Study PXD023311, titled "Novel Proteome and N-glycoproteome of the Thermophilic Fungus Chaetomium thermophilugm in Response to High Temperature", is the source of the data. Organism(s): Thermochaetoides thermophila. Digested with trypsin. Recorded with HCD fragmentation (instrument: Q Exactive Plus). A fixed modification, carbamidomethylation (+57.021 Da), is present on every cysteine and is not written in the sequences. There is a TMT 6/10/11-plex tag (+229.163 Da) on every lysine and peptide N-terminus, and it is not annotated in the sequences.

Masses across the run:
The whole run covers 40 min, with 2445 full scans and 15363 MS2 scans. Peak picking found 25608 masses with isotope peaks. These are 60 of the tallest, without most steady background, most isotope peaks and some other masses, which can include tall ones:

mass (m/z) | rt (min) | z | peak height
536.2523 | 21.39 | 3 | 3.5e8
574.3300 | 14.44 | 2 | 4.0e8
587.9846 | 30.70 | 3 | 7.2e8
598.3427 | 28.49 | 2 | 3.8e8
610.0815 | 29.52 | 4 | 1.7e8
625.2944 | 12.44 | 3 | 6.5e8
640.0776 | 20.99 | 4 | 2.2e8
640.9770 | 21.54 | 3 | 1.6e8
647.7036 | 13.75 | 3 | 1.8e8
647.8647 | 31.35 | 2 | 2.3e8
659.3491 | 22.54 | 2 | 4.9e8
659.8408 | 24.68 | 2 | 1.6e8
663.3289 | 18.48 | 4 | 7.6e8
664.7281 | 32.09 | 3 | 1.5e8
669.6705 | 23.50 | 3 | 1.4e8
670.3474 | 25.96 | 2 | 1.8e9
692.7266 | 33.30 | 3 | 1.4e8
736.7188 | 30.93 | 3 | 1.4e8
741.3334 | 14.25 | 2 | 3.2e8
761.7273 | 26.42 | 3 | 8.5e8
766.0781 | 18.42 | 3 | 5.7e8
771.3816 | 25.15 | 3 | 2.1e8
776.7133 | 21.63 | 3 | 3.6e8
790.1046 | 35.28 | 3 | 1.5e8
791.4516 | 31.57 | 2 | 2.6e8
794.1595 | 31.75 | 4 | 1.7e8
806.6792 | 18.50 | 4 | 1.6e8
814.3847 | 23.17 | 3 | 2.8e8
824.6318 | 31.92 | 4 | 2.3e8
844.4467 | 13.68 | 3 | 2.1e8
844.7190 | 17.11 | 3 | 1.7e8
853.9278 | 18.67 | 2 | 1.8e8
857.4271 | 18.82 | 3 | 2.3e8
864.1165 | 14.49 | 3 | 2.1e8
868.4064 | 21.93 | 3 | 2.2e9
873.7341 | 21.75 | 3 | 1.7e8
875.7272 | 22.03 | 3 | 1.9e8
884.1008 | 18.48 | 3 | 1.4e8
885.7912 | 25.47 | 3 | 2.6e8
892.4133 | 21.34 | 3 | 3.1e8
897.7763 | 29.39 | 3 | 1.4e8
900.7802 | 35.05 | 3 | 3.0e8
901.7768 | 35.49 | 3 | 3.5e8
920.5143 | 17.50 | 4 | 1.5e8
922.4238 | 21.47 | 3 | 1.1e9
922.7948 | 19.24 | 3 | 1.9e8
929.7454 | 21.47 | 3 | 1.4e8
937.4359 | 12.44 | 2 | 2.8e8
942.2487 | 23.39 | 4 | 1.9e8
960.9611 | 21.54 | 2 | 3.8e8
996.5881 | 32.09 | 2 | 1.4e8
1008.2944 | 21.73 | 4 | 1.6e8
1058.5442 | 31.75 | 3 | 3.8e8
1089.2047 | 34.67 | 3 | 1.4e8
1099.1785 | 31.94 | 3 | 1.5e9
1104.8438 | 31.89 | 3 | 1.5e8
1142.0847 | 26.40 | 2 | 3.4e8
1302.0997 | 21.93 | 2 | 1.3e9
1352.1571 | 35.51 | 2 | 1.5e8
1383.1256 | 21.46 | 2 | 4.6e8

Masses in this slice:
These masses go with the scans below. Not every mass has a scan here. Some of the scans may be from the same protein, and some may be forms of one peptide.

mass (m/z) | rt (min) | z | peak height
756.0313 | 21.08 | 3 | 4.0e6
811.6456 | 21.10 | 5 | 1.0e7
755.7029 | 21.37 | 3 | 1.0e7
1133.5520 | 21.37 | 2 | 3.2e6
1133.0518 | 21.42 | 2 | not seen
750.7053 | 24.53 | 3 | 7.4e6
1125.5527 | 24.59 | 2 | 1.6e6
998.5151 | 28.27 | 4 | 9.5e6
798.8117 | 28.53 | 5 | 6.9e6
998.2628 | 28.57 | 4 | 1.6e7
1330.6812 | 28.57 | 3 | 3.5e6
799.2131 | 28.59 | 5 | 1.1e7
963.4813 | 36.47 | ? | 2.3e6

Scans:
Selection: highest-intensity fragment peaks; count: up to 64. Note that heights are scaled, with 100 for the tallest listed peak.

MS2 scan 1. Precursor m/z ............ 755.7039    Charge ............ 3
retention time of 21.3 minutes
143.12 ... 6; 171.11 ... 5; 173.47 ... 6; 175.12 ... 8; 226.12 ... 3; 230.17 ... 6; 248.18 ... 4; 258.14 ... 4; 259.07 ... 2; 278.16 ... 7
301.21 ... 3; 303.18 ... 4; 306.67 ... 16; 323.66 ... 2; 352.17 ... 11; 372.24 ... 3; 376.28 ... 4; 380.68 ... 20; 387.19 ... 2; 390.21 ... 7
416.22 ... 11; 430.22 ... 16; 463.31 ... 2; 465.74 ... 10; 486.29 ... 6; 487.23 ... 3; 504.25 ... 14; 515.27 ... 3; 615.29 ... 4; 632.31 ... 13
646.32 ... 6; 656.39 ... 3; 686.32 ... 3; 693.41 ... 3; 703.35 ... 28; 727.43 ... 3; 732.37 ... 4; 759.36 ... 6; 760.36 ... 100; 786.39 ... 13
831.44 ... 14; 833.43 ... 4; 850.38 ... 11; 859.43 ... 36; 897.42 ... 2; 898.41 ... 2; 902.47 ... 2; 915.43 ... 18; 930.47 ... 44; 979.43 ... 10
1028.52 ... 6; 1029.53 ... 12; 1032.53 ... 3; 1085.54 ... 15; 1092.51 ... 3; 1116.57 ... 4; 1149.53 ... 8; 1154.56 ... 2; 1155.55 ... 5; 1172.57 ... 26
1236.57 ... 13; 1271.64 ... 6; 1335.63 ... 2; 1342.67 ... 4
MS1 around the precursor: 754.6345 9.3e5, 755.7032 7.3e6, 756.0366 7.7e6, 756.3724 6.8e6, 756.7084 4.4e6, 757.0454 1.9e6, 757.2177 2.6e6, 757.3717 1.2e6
Peptide: AANCGGVAVSGLEM[+15.9949]AQNSQR
Assignment confidence: 99%
Assignments: 760.36: b6, 930.47: b8, 859.43: b7, 703.35: b5, 1172.57: y11-64, 915.43: y8-64, 1085.54: y10-64, 504.25: y4, 831.44: a7, 1236.57: y11, 786.39: y7-64, 632.31: y5, 1029.53: b9, 850.38: y7, 979.43: y8, 175.12: y1, 1149.53: y10, 390.21: y3, 143.12: internal-VA-28, 1271.64: y12-64, 486.29: b3, 230.17: intact tag, 646.32: b4, 1028.52: y9-64, 171.11: internal-VA, 258.14: internal-AVS, 732.37: a6, 1342.67: y13-64, 303.18: y2, 615.29: y5-17, 1116.57: b10, 372.24: b2, 1092.51: y9, 487.23: y4-17, 301.21: b1, 1335.63: y12, 902.47: a8, 387.19: internal-SGLE

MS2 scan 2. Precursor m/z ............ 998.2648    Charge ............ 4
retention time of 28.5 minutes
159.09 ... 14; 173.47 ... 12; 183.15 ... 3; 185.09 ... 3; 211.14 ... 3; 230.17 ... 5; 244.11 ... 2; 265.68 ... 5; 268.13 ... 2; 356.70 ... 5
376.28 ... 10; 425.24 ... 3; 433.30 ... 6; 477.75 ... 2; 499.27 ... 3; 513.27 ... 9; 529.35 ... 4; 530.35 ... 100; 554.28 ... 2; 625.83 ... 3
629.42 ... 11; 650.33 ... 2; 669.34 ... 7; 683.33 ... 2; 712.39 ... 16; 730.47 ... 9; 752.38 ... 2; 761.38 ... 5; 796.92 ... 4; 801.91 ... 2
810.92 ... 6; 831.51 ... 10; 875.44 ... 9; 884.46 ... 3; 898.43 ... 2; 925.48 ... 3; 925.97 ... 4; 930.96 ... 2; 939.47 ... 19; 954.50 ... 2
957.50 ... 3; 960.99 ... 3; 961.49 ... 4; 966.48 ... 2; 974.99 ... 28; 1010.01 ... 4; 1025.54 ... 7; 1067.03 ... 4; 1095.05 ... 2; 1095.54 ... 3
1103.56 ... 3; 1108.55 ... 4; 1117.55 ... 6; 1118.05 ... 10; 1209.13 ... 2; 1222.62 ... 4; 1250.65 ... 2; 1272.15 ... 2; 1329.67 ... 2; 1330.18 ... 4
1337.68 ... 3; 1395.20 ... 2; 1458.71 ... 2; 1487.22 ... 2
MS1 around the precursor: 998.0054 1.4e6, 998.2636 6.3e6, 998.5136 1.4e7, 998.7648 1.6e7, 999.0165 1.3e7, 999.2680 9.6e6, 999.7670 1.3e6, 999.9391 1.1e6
Peptide: GGRPN[+0.9840]GNAAPQSPSVEQAPSTPIVDEEGWTTVPGK
Assignment confidence: 95%
Assignments: 530.35: y3, 974.99: b18^2, 939.47: b17^2, 712.39: b5, 159.09: Imm-W, 629.42: y4, 1118.05: b21^2 M+1, 831.51: y6, 376.28: y1, 513.27: b9^2, 875.44: b16^2, 730.47: y5, 669.34: b12^2, 1025.54: b9, 1117.55: b21^2, 433.30: y2, 810.92: b15^2, 761.38: b14^2, 230.17: intact tag, 356.70: b5^2, 265.68: y3^2, 1108.55: b21-18^2, 1067.03: b20^2, 1330.18: b25^2 M+1, 1222.62: b23^2, 1337.68: b12, 425.24: internal-PIVD, 185.09: internal-SP, 625.83: b11^2, 183.15: internal-PI-28, 211.14: internal-PI, 477.75: b8^2, 954.50: b8, 1487.22: b28^2, 1329.67: b25^2, 966.48: b18-17^2, 801.91: b15-18^2, 554.28: internal-PIVDE, 683.33: internal-PIVDEE, 1458.71: b27^2, 244.11: internal-GW, 1272.15: b24^2, 930.96: b17-17^2, 1250.65: b11

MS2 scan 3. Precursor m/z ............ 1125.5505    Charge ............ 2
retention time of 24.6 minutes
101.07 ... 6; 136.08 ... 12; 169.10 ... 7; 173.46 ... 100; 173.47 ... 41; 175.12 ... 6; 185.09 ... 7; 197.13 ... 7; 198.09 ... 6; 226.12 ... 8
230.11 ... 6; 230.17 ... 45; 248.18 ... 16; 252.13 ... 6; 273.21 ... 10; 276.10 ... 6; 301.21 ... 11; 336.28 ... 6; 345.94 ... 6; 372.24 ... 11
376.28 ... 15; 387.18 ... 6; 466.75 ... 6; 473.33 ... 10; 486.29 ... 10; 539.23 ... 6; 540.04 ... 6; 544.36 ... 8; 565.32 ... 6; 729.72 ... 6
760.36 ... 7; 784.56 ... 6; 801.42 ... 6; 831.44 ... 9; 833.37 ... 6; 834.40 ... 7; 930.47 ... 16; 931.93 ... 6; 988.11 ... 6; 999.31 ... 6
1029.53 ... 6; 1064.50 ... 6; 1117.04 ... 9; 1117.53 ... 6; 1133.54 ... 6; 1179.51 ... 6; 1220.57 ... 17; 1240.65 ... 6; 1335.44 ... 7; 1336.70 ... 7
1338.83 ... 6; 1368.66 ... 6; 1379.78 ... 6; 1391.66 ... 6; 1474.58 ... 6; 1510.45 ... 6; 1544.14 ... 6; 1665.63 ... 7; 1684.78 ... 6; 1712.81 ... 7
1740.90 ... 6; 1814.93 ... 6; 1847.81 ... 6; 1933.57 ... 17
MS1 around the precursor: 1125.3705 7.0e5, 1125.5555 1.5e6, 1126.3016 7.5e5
Peptide: AANCGGVAVSGLEMAQNSQR as its M+1 isotope
Assignment confidence: 90%
Assignments: 230.17: intact tag, 1220.57: y11, 930.47: b8, 372.24: b2, 301.21: b1, 486.29: b3, 273.21: a1, 834.40: y7, 760.36: b6, 1133.54: y10, 101.07: Imm-Q, 1029.53: b9, 175.12: y1

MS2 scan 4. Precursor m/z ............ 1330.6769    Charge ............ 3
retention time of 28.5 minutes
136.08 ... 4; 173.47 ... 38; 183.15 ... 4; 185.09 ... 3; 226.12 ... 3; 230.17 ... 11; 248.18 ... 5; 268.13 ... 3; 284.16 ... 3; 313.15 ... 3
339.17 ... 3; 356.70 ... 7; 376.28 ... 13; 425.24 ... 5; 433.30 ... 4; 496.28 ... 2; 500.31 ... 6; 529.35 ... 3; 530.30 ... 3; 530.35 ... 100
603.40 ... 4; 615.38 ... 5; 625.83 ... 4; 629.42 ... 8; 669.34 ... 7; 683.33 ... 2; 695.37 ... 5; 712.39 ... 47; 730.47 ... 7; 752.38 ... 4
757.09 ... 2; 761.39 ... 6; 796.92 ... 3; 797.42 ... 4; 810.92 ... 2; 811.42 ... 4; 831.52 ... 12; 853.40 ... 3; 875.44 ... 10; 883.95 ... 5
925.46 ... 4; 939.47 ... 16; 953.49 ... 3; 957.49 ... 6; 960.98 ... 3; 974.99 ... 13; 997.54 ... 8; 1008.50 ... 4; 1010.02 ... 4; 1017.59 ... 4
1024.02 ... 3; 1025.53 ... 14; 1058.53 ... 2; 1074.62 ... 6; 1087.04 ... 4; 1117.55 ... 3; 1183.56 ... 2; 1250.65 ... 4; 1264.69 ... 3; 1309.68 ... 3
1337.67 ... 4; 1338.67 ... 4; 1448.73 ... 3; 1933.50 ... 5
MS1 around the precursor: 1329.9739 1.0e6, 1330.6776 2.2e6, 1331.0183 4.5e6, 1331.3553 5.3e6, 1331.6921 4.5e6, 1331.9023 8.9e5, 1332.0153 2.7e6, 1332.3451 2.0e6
Same neutral mass as scan 2, at another charge and at about the same time. Shared peaks include scan 2's b18^2, b21^2, y1, y2, y3, y4, y5 and y6.
Peptide: GGRPN[+0.9840]GNAAPQSPSVEQAPSTPIVDEEGWTTVPGK
Assignment confidence: 98%
Assignments: 530.35: y3, 712.39: b5, 939.47: b17^2, 1025.53: b9, 974.99: b18^2, 376.28: y1, 831.52: y6, 230.17: intact tag, 875.44: b16^2, 629.42: y4, 997.54: a9, 356.70: b5^2, 730.47: y5, 669.34: b12^2, 1074.62: y8, 500.31: b3, 761.39: b14^2, 425.24: internal-PIVD, 695.37: b5-17, 1250.65: b11, 811.42: b15^2 M+1, 625.83: b11^2, 1008.50: b9-17, 1338.67: b12 M+1, 1337.67: b12, 1017.59: y7, 433.30: y2, 313.15: internal-PQS, 1117.55: b21^2, 284.16: internal-PSV, 226.12: internal-PQ, 185.09: internal-SP, 1309.68: a12, 683.33: internal-PIVDEE, 810.92: b15^2, 496.28: internal-PSTPI

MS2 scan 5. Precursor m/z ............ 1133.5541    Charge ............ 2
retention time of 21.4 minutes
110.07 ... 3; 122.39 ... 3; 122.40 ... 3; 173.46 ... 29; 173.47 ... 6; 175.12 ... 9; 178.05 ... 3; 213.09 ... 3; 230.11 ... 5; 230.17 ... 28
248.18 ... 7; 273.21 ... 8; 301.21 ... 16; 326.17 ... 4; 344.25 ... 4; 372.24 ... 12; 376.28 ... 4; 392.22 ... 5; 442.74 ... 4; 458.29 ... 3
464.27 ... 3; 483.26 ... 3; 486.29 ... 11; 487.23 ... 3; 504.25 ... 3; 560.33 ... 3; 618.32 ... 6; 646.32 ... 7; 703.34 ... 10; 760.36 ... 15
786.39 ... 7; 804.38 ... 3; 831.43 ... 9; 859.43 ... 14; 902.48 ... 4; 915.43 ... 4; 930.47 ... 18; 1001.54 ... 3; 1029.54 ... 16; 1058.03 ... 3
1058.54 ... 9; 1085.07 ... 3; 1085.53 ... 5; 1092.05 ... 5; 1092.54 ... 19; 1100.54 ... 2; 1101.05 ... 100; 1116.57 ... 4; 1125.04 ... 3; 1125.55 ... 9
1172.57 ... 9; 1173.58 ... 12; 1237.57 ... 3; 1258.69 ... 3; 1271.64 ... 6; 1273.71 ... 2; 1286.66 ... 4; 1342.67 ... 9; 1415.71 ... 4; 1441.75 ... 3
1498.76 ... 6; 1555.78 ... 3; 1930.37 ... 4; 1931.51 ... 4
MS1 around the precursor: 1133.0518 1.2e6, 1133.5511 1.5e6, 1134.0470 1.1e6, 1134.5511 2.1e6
Peptide: AANCGGVAVSGLEM[+15.9949]AQNSQR as its M+1 isotope
Assignment confidence: 98%
Assignments: 1101.05: precursor-64^2, 230.17: intact tag, 930.47: b8, 301.21: b1, 1029.54: b9, 760.36: b6, 859.43: b7, 372.24: b2, 1173.58: b11, 486.29: b3, 703.34: b5, 1172.57: y11-64, 1342.67: y13-64, 831.43: a7, 175.12: y1, 273.21: a1, 646.32: b4, 786.39: y7-64, 618.32: a4, 1271.64: y12-64, 1498.76: y15-64, 1085.53: y10-64, 1116.57: b10, 344.25: a2, 1415.71: b13, 1286.66: b12, 902.48: a8, 915.43: y8-64, 458.29: a3, 504.25: y4, 1001.54: a9, 487.23: y4-17, 1555.78: y16-64, 1441.75: y14-64

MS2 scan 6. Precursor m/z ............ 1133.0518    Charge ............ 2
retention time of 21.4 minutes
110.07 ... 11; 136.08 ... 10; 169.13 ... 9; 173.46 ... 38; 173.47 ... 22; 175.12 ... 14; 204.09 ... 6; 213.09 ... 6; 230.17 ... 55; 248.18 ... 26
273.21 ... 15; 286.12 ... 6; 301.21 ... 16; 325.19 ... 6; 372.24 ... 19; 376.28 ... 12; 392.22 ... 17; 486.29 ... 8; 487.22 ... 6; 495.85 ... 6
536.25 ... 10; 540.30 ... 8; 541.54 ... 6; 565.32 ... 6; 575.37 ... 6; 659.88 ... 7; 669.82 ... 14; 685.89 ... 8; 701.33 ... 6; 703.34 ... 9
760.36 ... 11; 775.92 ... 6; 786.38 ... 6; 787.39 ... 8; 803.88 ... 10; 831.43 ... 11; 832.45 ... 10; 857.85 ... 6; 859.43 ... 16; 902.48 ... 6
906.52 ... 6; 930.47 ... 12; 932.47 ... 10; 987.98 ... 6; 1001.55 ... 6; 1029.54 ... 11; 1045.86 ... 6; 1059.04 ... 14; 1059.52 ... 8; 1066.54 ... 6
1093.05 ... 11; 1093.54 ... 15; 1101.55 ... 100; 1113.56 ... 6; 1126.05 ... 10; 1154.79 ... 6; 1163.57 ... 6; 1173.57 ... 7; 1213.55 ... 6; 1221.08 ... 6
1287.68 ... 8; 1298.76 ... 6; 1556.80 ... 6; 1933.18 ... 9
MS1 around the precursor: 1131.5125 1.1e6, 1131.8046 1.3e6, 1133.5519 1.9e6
The same neutral mass as scan 1, at another charge and at about the same time. Recurring here: that scan's b2, b3, b5, b6, b7, b8, b9 and y1.
Peptide: AANCGGVAVSGLEM[+15.9949]AQNSQR
Assignment confidence: 99%
Assignments: 230.17: intact tag, 372.24: b2, 859.43: b7, 301.21: b1, 273.21: a1, 175.12: y1, 930.47: b8, 1029.54: b9, 760.36: b6, 831.43: a7, 703.34: b5, 486.29: b3, 487.22: y4-17, 786.38: y7-64, 902.48: a8

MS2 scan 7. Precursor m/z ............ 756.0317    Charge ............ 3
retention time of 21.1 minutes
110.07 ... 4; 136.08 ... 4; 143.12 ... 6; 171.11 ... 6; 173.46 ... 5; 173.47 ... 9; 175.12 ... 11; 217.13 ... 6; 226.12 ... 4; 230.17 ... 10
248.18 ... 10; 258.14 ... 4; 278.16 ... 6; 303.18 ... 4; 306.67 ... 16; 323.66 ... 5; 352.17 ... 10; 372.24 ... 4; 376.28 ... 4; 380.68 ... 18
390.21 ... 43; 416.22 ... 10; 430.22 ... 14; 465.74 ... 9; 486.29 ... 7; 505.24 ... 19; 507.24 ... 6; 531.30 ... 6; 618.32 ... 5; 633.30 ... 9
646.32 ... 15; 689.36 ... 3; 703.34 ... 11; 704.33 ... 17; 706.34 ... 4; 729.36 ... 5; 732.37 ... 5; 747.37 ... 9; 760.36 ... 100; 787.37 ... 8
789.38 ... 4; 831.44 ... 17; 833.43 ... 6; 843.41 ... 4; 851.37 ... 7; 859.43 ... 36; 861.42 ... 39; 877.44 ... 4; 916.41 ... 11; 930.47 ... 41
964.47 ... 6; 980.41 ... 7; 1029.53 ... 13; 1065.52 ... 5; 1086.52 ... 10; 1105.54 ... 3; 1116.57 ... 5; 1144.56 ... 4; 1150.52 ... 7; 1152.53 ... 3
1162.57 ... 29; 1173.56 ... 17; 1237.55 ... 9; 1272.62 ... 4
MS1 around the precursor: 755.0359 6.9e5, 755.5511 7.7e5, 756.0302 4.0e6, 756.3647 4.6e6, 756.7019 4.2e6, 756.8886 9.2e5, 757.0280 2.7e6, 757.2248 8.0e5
Relative to scan 1, this peptide measures about 0.98 Da heavier. Shared peaks include that scan's b6, b7, b8, b9, b10, y1, y2 and y3. Moved by the same mass: that scan's y4 to 505.24, y5 to 633.30, y7 to 851.37, y8 to 980.41, y10 to 1150.52.
Peptide: AANCGGVAVSGLEM[+15.9949]AQN[+0.9840]SQR
Assignment confidence: 99%
Assignments: 760.36: b6, 390.21: y3, 930.47: b8, 859.43: b7, 505.24: y4, 704.33: y6, 1173.56: y11-64, 831.44: a7, 646.32: b4, 1029.53: b9, 703.34: b5, 175.12: y1, 916.41: y8-64, 230.17: intact tag, 1086.52: y10-64, 633.30: y5, 1237.55: y11, 787.37: y7-64, 980.41: y8, 1150.52: y10, 851.37: y7, 486.29: b3, 171.11: internal-VA, 143.12: internal-VA-28, 1116.57: b10, 618.32: a4, 732.37: a6, 1272.62: y12-64, 372.24: b2, 258.14: internal-AVS, 303.18: y2

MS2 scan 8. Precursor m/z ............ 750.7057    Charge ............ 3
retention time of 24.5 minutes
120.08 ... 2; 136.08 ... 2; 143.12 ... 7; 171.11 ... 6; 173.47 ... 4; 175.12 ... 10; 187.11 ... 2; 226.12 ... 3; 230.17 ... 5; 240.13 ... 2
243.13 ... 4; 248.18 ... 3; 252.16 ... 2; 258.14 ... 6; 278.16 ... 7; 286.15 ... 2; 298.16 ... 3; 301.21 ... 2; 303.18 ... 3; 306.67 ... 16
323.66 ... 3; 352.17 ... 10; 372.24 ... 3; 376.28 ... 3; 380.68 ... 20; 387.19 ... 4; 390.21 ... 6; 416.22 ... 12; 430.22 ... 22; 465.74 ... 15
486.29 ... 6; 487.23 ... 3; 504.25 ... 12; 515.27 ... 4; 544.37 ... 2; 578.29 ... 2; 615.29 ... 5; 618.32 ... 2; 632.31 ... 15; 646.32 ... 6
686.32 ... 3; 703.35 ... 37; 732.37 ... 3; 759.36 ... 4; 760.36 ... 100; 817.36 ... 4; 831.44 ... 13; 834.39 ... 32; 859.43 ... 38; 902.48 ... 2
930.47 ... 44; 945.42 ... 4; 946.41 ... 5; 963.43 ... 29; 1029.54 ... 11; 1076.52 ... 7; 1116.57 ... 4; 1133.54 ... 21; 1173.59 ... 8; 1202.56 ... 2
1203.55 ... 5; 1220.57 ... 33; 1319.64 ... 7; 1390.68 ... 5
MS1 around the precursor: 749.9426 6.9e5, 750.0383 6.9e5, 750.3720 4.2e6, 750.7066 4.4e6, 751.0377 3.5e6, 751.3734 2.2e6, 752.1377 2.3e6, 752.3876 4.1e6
Peptide: AANCGGVAVSGLEMAQNSQR as its M+1 isotope
Assignment confidence: 99%
Assignments: 760.36: b6, 930.47: b8, 859.43: b7, 703.35: b5, 1220.57: y11, 834.39: y7, 963.43: y8, 1133.54: y10, 632.31: y5, 831.44: a7, 504.25: y4, 1029.54: b9, 175.12: y1, 1173.59: b11, 1319.64: y12, 1076.52: y9, 143.12: internal-VA-28, 171.11: internal-VA, 390.21: y3, 258.14: internal-AVS, 646.32: b4, 486.29: b3, 615.29: y5-17, 946.41: y8-17, 1203.55: y11-17, 1390.68: y13, 230.17: intact tag, 817.36: y7-17, 243.13: internal-LE, 1116.57: b10, 945.42: y8-18, 387.19: internal-SGLE, 372.24: b2, 303.18: y2, 732.37: a6, 487.23: y4-17, 301.21: b1, 902.48: a8, 1202.56: y11-18, 240.13: internal-AVS-18, 187.11: internal-VS, 618.32: a4, 286.15: y2-17

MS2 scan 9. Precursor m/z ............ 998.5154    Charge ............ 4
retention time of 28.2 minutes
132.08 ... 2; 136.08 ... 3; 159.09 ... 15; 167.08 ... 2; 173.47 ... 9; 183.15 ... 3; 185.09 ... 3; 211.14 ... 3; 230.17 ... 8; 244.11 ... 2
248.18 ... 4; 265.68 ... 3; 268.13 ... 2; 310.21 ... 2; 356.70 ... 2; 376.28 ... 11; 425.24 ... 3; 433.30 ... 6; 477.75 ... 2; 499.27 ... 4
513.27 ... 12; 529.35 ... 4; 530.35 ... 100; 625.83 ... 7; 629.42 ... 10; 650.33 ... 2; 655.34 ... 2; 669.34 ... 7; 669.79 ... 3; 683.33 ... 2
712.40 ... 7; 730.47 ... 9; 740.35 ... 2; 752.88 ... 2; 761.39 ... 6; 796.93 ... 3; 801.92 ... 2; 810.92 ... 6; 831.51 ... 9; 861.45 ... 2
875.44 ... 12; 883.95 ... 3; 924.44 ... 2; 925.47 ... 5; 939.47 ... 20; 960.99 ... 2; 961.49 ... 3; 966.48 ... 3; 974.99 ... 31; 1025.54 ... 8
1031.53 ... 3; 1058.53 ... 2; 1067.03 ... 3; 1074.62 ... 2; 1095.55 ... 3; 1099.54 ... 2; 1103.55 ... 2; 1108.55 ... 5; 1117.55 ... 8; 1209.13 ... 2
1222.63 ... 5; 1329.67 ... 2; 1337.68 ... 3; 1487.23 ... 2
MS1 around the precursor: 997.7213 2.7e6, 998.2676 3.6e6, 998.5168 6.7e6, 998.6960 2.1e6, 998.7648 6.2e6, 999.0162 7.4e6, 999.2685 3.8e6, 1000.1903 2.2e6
Peptide: GGRPN[+0.9840]GNAAPQSPSVEQAPSTPIVDEEGWTTVPGK as its M+1 isotope
Assignment confidence: 90%
Assignments: 530.35: y3, 974.99: b18^2, 939.47: b17^2, 159.09: Imm-W, 513.27: b9^2, 875.44: b16^2, 376.28: y1, 629.42: y4, 831.51: y6, 730.47: y5, 1025.54: b9, 1117.55: b21^2, 230.17: intact tag, 712.40: b5, 669.34: b12^2, 625.83: b11^2, 761.39: b14^2, 810.92: b15^2, 433.30: y2, 1108.55: b21-18^2, 1222.63: b23^2, 265.68: y3^2, 425.24: internal-PIVD, 1067.03: b20^2, 966.48: b18-17^2, 183.15: internal-PI-28, 1337.68: b12, 211.14: internal-PI, 185.09: internal-SP, 356.70: b5^2, 1329.67: b25^2, 683.33: internal-PIVDEE, 1074.62: y8, 1487.23: b28^2, 801.92: b15-18^2, 477.75: b8^2, 1058.53: b20-17^2, 244.11: internal-GW, 167.08: internal-SP-18, 310.21: internal-PIV

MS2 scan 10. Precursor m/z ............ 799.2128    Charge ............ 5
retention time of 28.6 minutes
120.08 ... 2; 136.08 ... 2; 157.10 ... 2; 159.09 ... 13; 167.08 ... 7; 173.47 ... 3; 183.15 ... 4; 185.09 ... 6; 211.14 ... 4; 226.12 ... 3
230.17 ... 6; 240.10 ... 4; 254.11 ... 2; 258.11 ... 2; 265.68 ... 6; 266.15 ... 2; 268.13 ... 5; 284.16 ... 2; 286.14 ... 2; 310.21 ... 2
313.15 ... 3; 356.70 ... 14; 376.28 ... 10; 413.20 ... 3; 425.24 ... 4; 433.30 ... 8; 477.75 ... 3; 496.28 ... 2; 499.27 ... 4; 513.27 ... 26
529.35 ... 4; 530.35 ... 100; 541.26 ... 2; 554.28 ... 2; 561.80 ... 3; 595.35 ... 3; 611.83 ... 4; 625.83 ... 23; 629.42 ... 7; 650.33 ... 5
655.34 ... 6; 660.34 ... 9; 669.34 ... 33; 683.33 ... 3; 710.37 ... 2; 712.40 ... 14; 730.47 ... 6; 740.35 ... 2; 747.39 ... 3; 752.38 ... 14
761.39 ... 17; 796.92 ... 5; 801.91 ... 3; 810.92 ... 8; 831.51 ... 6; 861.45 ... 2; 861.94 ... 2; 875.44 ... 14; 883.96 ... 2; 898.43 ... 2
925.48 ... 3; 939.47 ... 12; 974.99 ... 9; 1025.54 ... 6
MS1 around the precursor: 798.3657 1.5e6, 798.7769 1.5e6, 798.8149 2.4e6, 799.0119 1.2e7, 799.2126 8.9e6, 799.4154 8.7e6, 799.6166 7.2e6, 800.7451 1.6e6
Peptide: GGRPN[+0.9840]GNAAPQSPSVEQAPSTPIVDEEGWTTVPGK as its M+2 isotope
Assignment confidence: 90%
Assignments: 530.35: y3, 669.34: b12^2, 513.27: b9^2, 625.83: b11^2, 761.39: b14^2, 356.70: b5^2, 875.44: b16^2, 712.40: b5, 159.09: Imm-W, 939.47: b17^2, 376.28: y1, 660.34: b12-18^2, 974.99: b18^2, 433.30: y2, 810.92: b15^2, 629.42: y4, 167.08: internal-SP-18, 1025.54: b9, 230.17: intact tag, 831.51: y6, 730.47: y5, 185.09: internal-SP, 265.68: y3^2, 268.13: internal-PST-18, 240.10: internal-EQ-18, 425.24: internal-PIVD, 183.15: internal-PI-28, 211.14: internal-PI, 413.20: internal-PSVE, 226.12: internal-PQ, 477.75: b8^2, 801.91: b15-18^2, 313.15: internal-PQS, 683.33: internal-PIVDEE, 561.80: b10^2, 595.35: internal-PSTPIV, 266.15: internal-PSV-18, 310.21: internal-PIV, 541.26: internal-PSVEQ, 258.11: internal-EQ, 554.28: internal-PIVDE, 157.10: internal-SP-28, 286.14: internal-PST, 284.16: internal-PSV

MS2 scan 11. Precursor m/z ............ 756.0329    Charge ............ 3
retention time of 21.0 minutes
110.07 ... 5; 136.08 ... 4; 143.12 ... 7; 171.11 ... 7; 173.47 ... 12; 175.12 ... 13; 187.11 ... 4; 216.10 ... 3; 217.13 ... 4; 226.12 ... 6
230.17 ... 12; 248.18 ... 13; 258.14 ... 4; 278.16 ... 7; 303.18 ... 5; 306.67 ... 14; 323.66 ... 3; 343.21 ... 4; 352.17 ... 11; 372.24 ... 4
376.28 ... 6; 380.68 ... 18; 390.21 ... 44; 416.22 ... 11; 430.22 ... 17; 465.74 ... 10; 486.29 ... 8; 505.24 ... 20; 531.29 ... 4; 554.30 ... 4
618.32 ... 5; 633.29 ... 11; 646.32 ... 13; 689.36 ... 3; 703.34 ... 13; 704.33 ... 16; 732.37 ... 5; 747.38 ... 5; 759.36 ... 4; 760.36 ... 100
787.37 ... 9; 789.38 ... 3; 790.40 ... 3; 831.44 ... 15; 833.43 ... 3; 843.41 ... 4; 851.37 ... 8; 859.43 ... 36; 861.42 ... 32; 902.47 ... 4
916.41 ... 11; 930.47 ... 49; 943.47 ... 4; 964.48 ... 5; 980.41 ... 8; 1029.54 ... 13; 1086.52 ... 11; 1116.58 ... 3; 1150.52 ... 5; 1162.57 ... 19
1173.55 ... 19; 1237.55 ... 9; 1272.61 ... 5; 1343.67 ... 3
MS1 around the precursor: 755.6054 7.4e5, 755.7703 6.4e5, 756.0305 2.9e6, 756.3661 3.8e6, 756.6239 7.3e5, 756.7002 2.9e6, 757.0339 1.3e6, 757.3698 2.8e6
The same precursor as scan 7 and at about the same time. Shared peaks include scan 7's y3, y4, y5, y6, y7, y8, y10 and y11.
Peptide: AANCGGVAVSGLEM[+15.9949]AQN[+0.9840]SQR
Assignment confidence: 99%
Assignments: 760.36: b6, 930.47: b8, 390.21: y3, 859.43: b7, 505.24: y4, 1173.55: y11-64, 704.33: y6, 831.44: a7, 646.32: b4, 1029.54: b9, 175.12: y1, 703.34: b5, 230.17: intact tag, 633.29: y5, 916.41: y8-64, 1086.52: y10-64, 787.37: y7-64, 1237.55: y11, 486.29: b3, 980.41: y8, 851.37: y7, 171.11: internal-VA, 143.12: internal-VA-28, 303.18: y2, 1150.52: y10, 1272.61: y12-64, 732.37: a6, 902.47: a8, 372.24: b2, 187.11: internal-VS, 258.14: internal-AVS, 1116.58: b10, 216.10: internal-SQ

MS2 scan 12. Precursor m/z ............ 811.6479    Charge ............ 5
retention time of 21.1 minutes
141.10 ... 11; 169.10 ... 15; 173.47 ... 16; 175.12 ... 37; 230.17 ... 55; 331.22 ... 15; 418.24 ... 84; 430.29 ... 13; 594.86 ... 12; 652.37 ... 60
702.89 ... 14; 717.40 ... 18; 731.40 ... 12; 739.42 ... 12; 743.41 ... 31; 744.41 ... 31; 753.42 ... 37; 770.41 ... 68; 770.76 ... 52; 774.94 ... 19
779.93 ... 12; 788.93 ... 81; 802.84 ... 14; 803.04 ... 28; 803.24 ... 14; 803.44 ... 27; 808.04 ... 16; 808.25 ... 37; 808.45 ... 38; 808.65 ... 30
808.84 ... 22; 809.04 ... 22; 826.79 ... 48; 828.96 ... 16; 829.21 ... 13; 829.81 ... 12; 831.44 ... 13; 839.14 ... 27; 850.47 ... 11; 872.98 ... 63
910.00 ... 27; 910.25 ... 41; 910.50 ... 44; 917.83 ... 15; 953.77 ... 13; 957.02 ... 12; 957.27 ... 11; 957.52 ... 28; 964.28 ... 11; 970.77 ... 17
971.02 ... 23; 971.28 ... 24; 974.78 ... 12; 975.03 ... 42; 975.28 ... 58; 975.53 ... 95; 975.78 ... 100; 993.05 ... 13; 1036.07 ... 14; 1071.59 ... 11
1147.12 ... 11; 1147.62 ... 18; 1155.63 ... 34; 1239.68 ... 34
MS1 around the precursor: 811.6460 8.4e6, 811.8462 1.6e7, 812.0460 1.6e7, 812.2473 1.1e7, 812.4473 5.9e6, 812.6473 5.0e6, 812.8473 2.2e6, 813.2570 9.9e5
Peptide: TVSAENKDTTAPAPAASSKPNPFGGARPIDTAAR
Assignment confidence: 90%
Assignments: 418.24: y4, 788.93: b11^2, 770.41: y15^2, 872.98: b13^2, 652.37: b8^2, 230.17: intact tag, 770.76: y21^3, 826.79: y23^3, 808.45: precursor-17^5 M+1, 175.12: y1, 753.42: b10^2, 808.25: precursor-17^5, 1155.63: y21^2, 1239.68: y23^2, 744.41: b10-18^2, 743.41: y7, 808.65: precursor-17^5 M+2, 839.14: b19^3, 803.44: a6, 808.84: precursor-17^5 M+3, 717.40: b5, 1147.62: y21-17^2 M+1, 808.04: precursor-18^5, 828.96: b12-17^2, 331.22: b1, 169.10: internal-AP, 917.83: y26^3, 1036.07: b17^2, 702.89: b9^2, 430.29: b2, 831.44: b6, 779.93: b11-18^2, 957.02: b15^2, 594.86: b7^2, 1071.59: y19^2, 850.47: y24^3, 1147.12: y21-17^2, 141.10: internal-AP-28

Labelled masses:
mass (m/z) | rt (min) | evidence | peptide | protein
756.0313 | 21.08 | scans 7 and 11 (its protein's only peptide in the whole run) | AANCGGVAVSGLEM[+15.9949]AQN[+0.9840]SQR | Glutamate dehydrogenase (G0S7F6) (rests on one peptide)
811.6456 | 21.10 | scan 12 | TVSAENKDTTAPAPAASSKPNPFGGARPIDTAAR | Translation initiation factor 4B-like protein (G0S6U9)
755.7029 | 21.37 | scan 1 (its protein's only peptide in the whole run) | AANCGGVAVSGLEM[+15.9949]AQNSQR | Glutamate dehydrogenase (G0S7F6) (rests on one peptide)
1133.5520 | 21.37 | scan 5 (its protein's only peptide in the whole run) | AANCGGVAVSGLEM[+15.9949]AQNSQR as its M+1 isotope | Glutamate dehydrogenase (G0S7F6) (rests on one peptide)
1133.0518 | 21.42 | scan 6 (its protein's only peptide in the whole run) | AANCGGVAVSGLEM[+15.9949]AQNSQR | Glutamate dehydrogenase (G0S7F6) (rests on one peptide)
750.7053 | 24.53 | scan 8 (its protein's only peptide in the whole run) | AANCGGVAVSGLEMAQNSQR as its M+1 isotope | Glutamate dehydrogenase (G0S7F6) (rests on one peptide)
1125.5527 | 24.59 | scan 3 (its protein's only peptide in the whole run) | AANCGGVAVSGLEMAQNSQR as its M+1 isotope | Glutamate dehydrogenase (G0S7F6) (rests on one peptide)
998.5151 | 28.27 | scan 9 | GGRPN[+0.9840]GNAAPQSPSVEQAPSTPIVDEEGWTTVPGK as its M+1 isotope | Translation initiation factor 4B-like protein (G0S6U9)
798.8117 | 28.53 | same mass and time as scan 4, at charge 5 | GGRPN[+0.9840]GNAAPQSPSVEQAPSTPIVDEEGWTTVPGK | Translation initiation factor 4B-like protein (G0S6U9)
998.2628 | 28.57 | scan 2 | GGRPN[+0.9840]GNAAPQSPSVEQAPSTPIVDEEGWTTVPGK | Translation initiation factor 4B-like protein (G0S6U9)
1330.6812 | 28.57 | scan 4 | GGRPN[+0.9840]GNAAPQSPSVEQAPSTPIVDEEGWTTVPGK | Translation initiation factor 4B-like protein (G0S6U9)
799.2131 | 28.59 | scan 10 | GGRPN[+0.9840]GNAAPQSPSVEQAPSTPIVDEEGWTTVPGK as its M+2 isotope | Translation initiation factor 4B-like protein (G0S6U9)
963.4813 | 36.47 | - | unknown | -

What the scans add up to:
- Scans 2, 4, 9, 10 and 12: 2 peptides of Translation initiation factor 4B-like protein (CTHT_0026950, G0S6U9, Chaetomium thermophilum). These scans cover residues 315-348 and 480-514 of its 526 residues.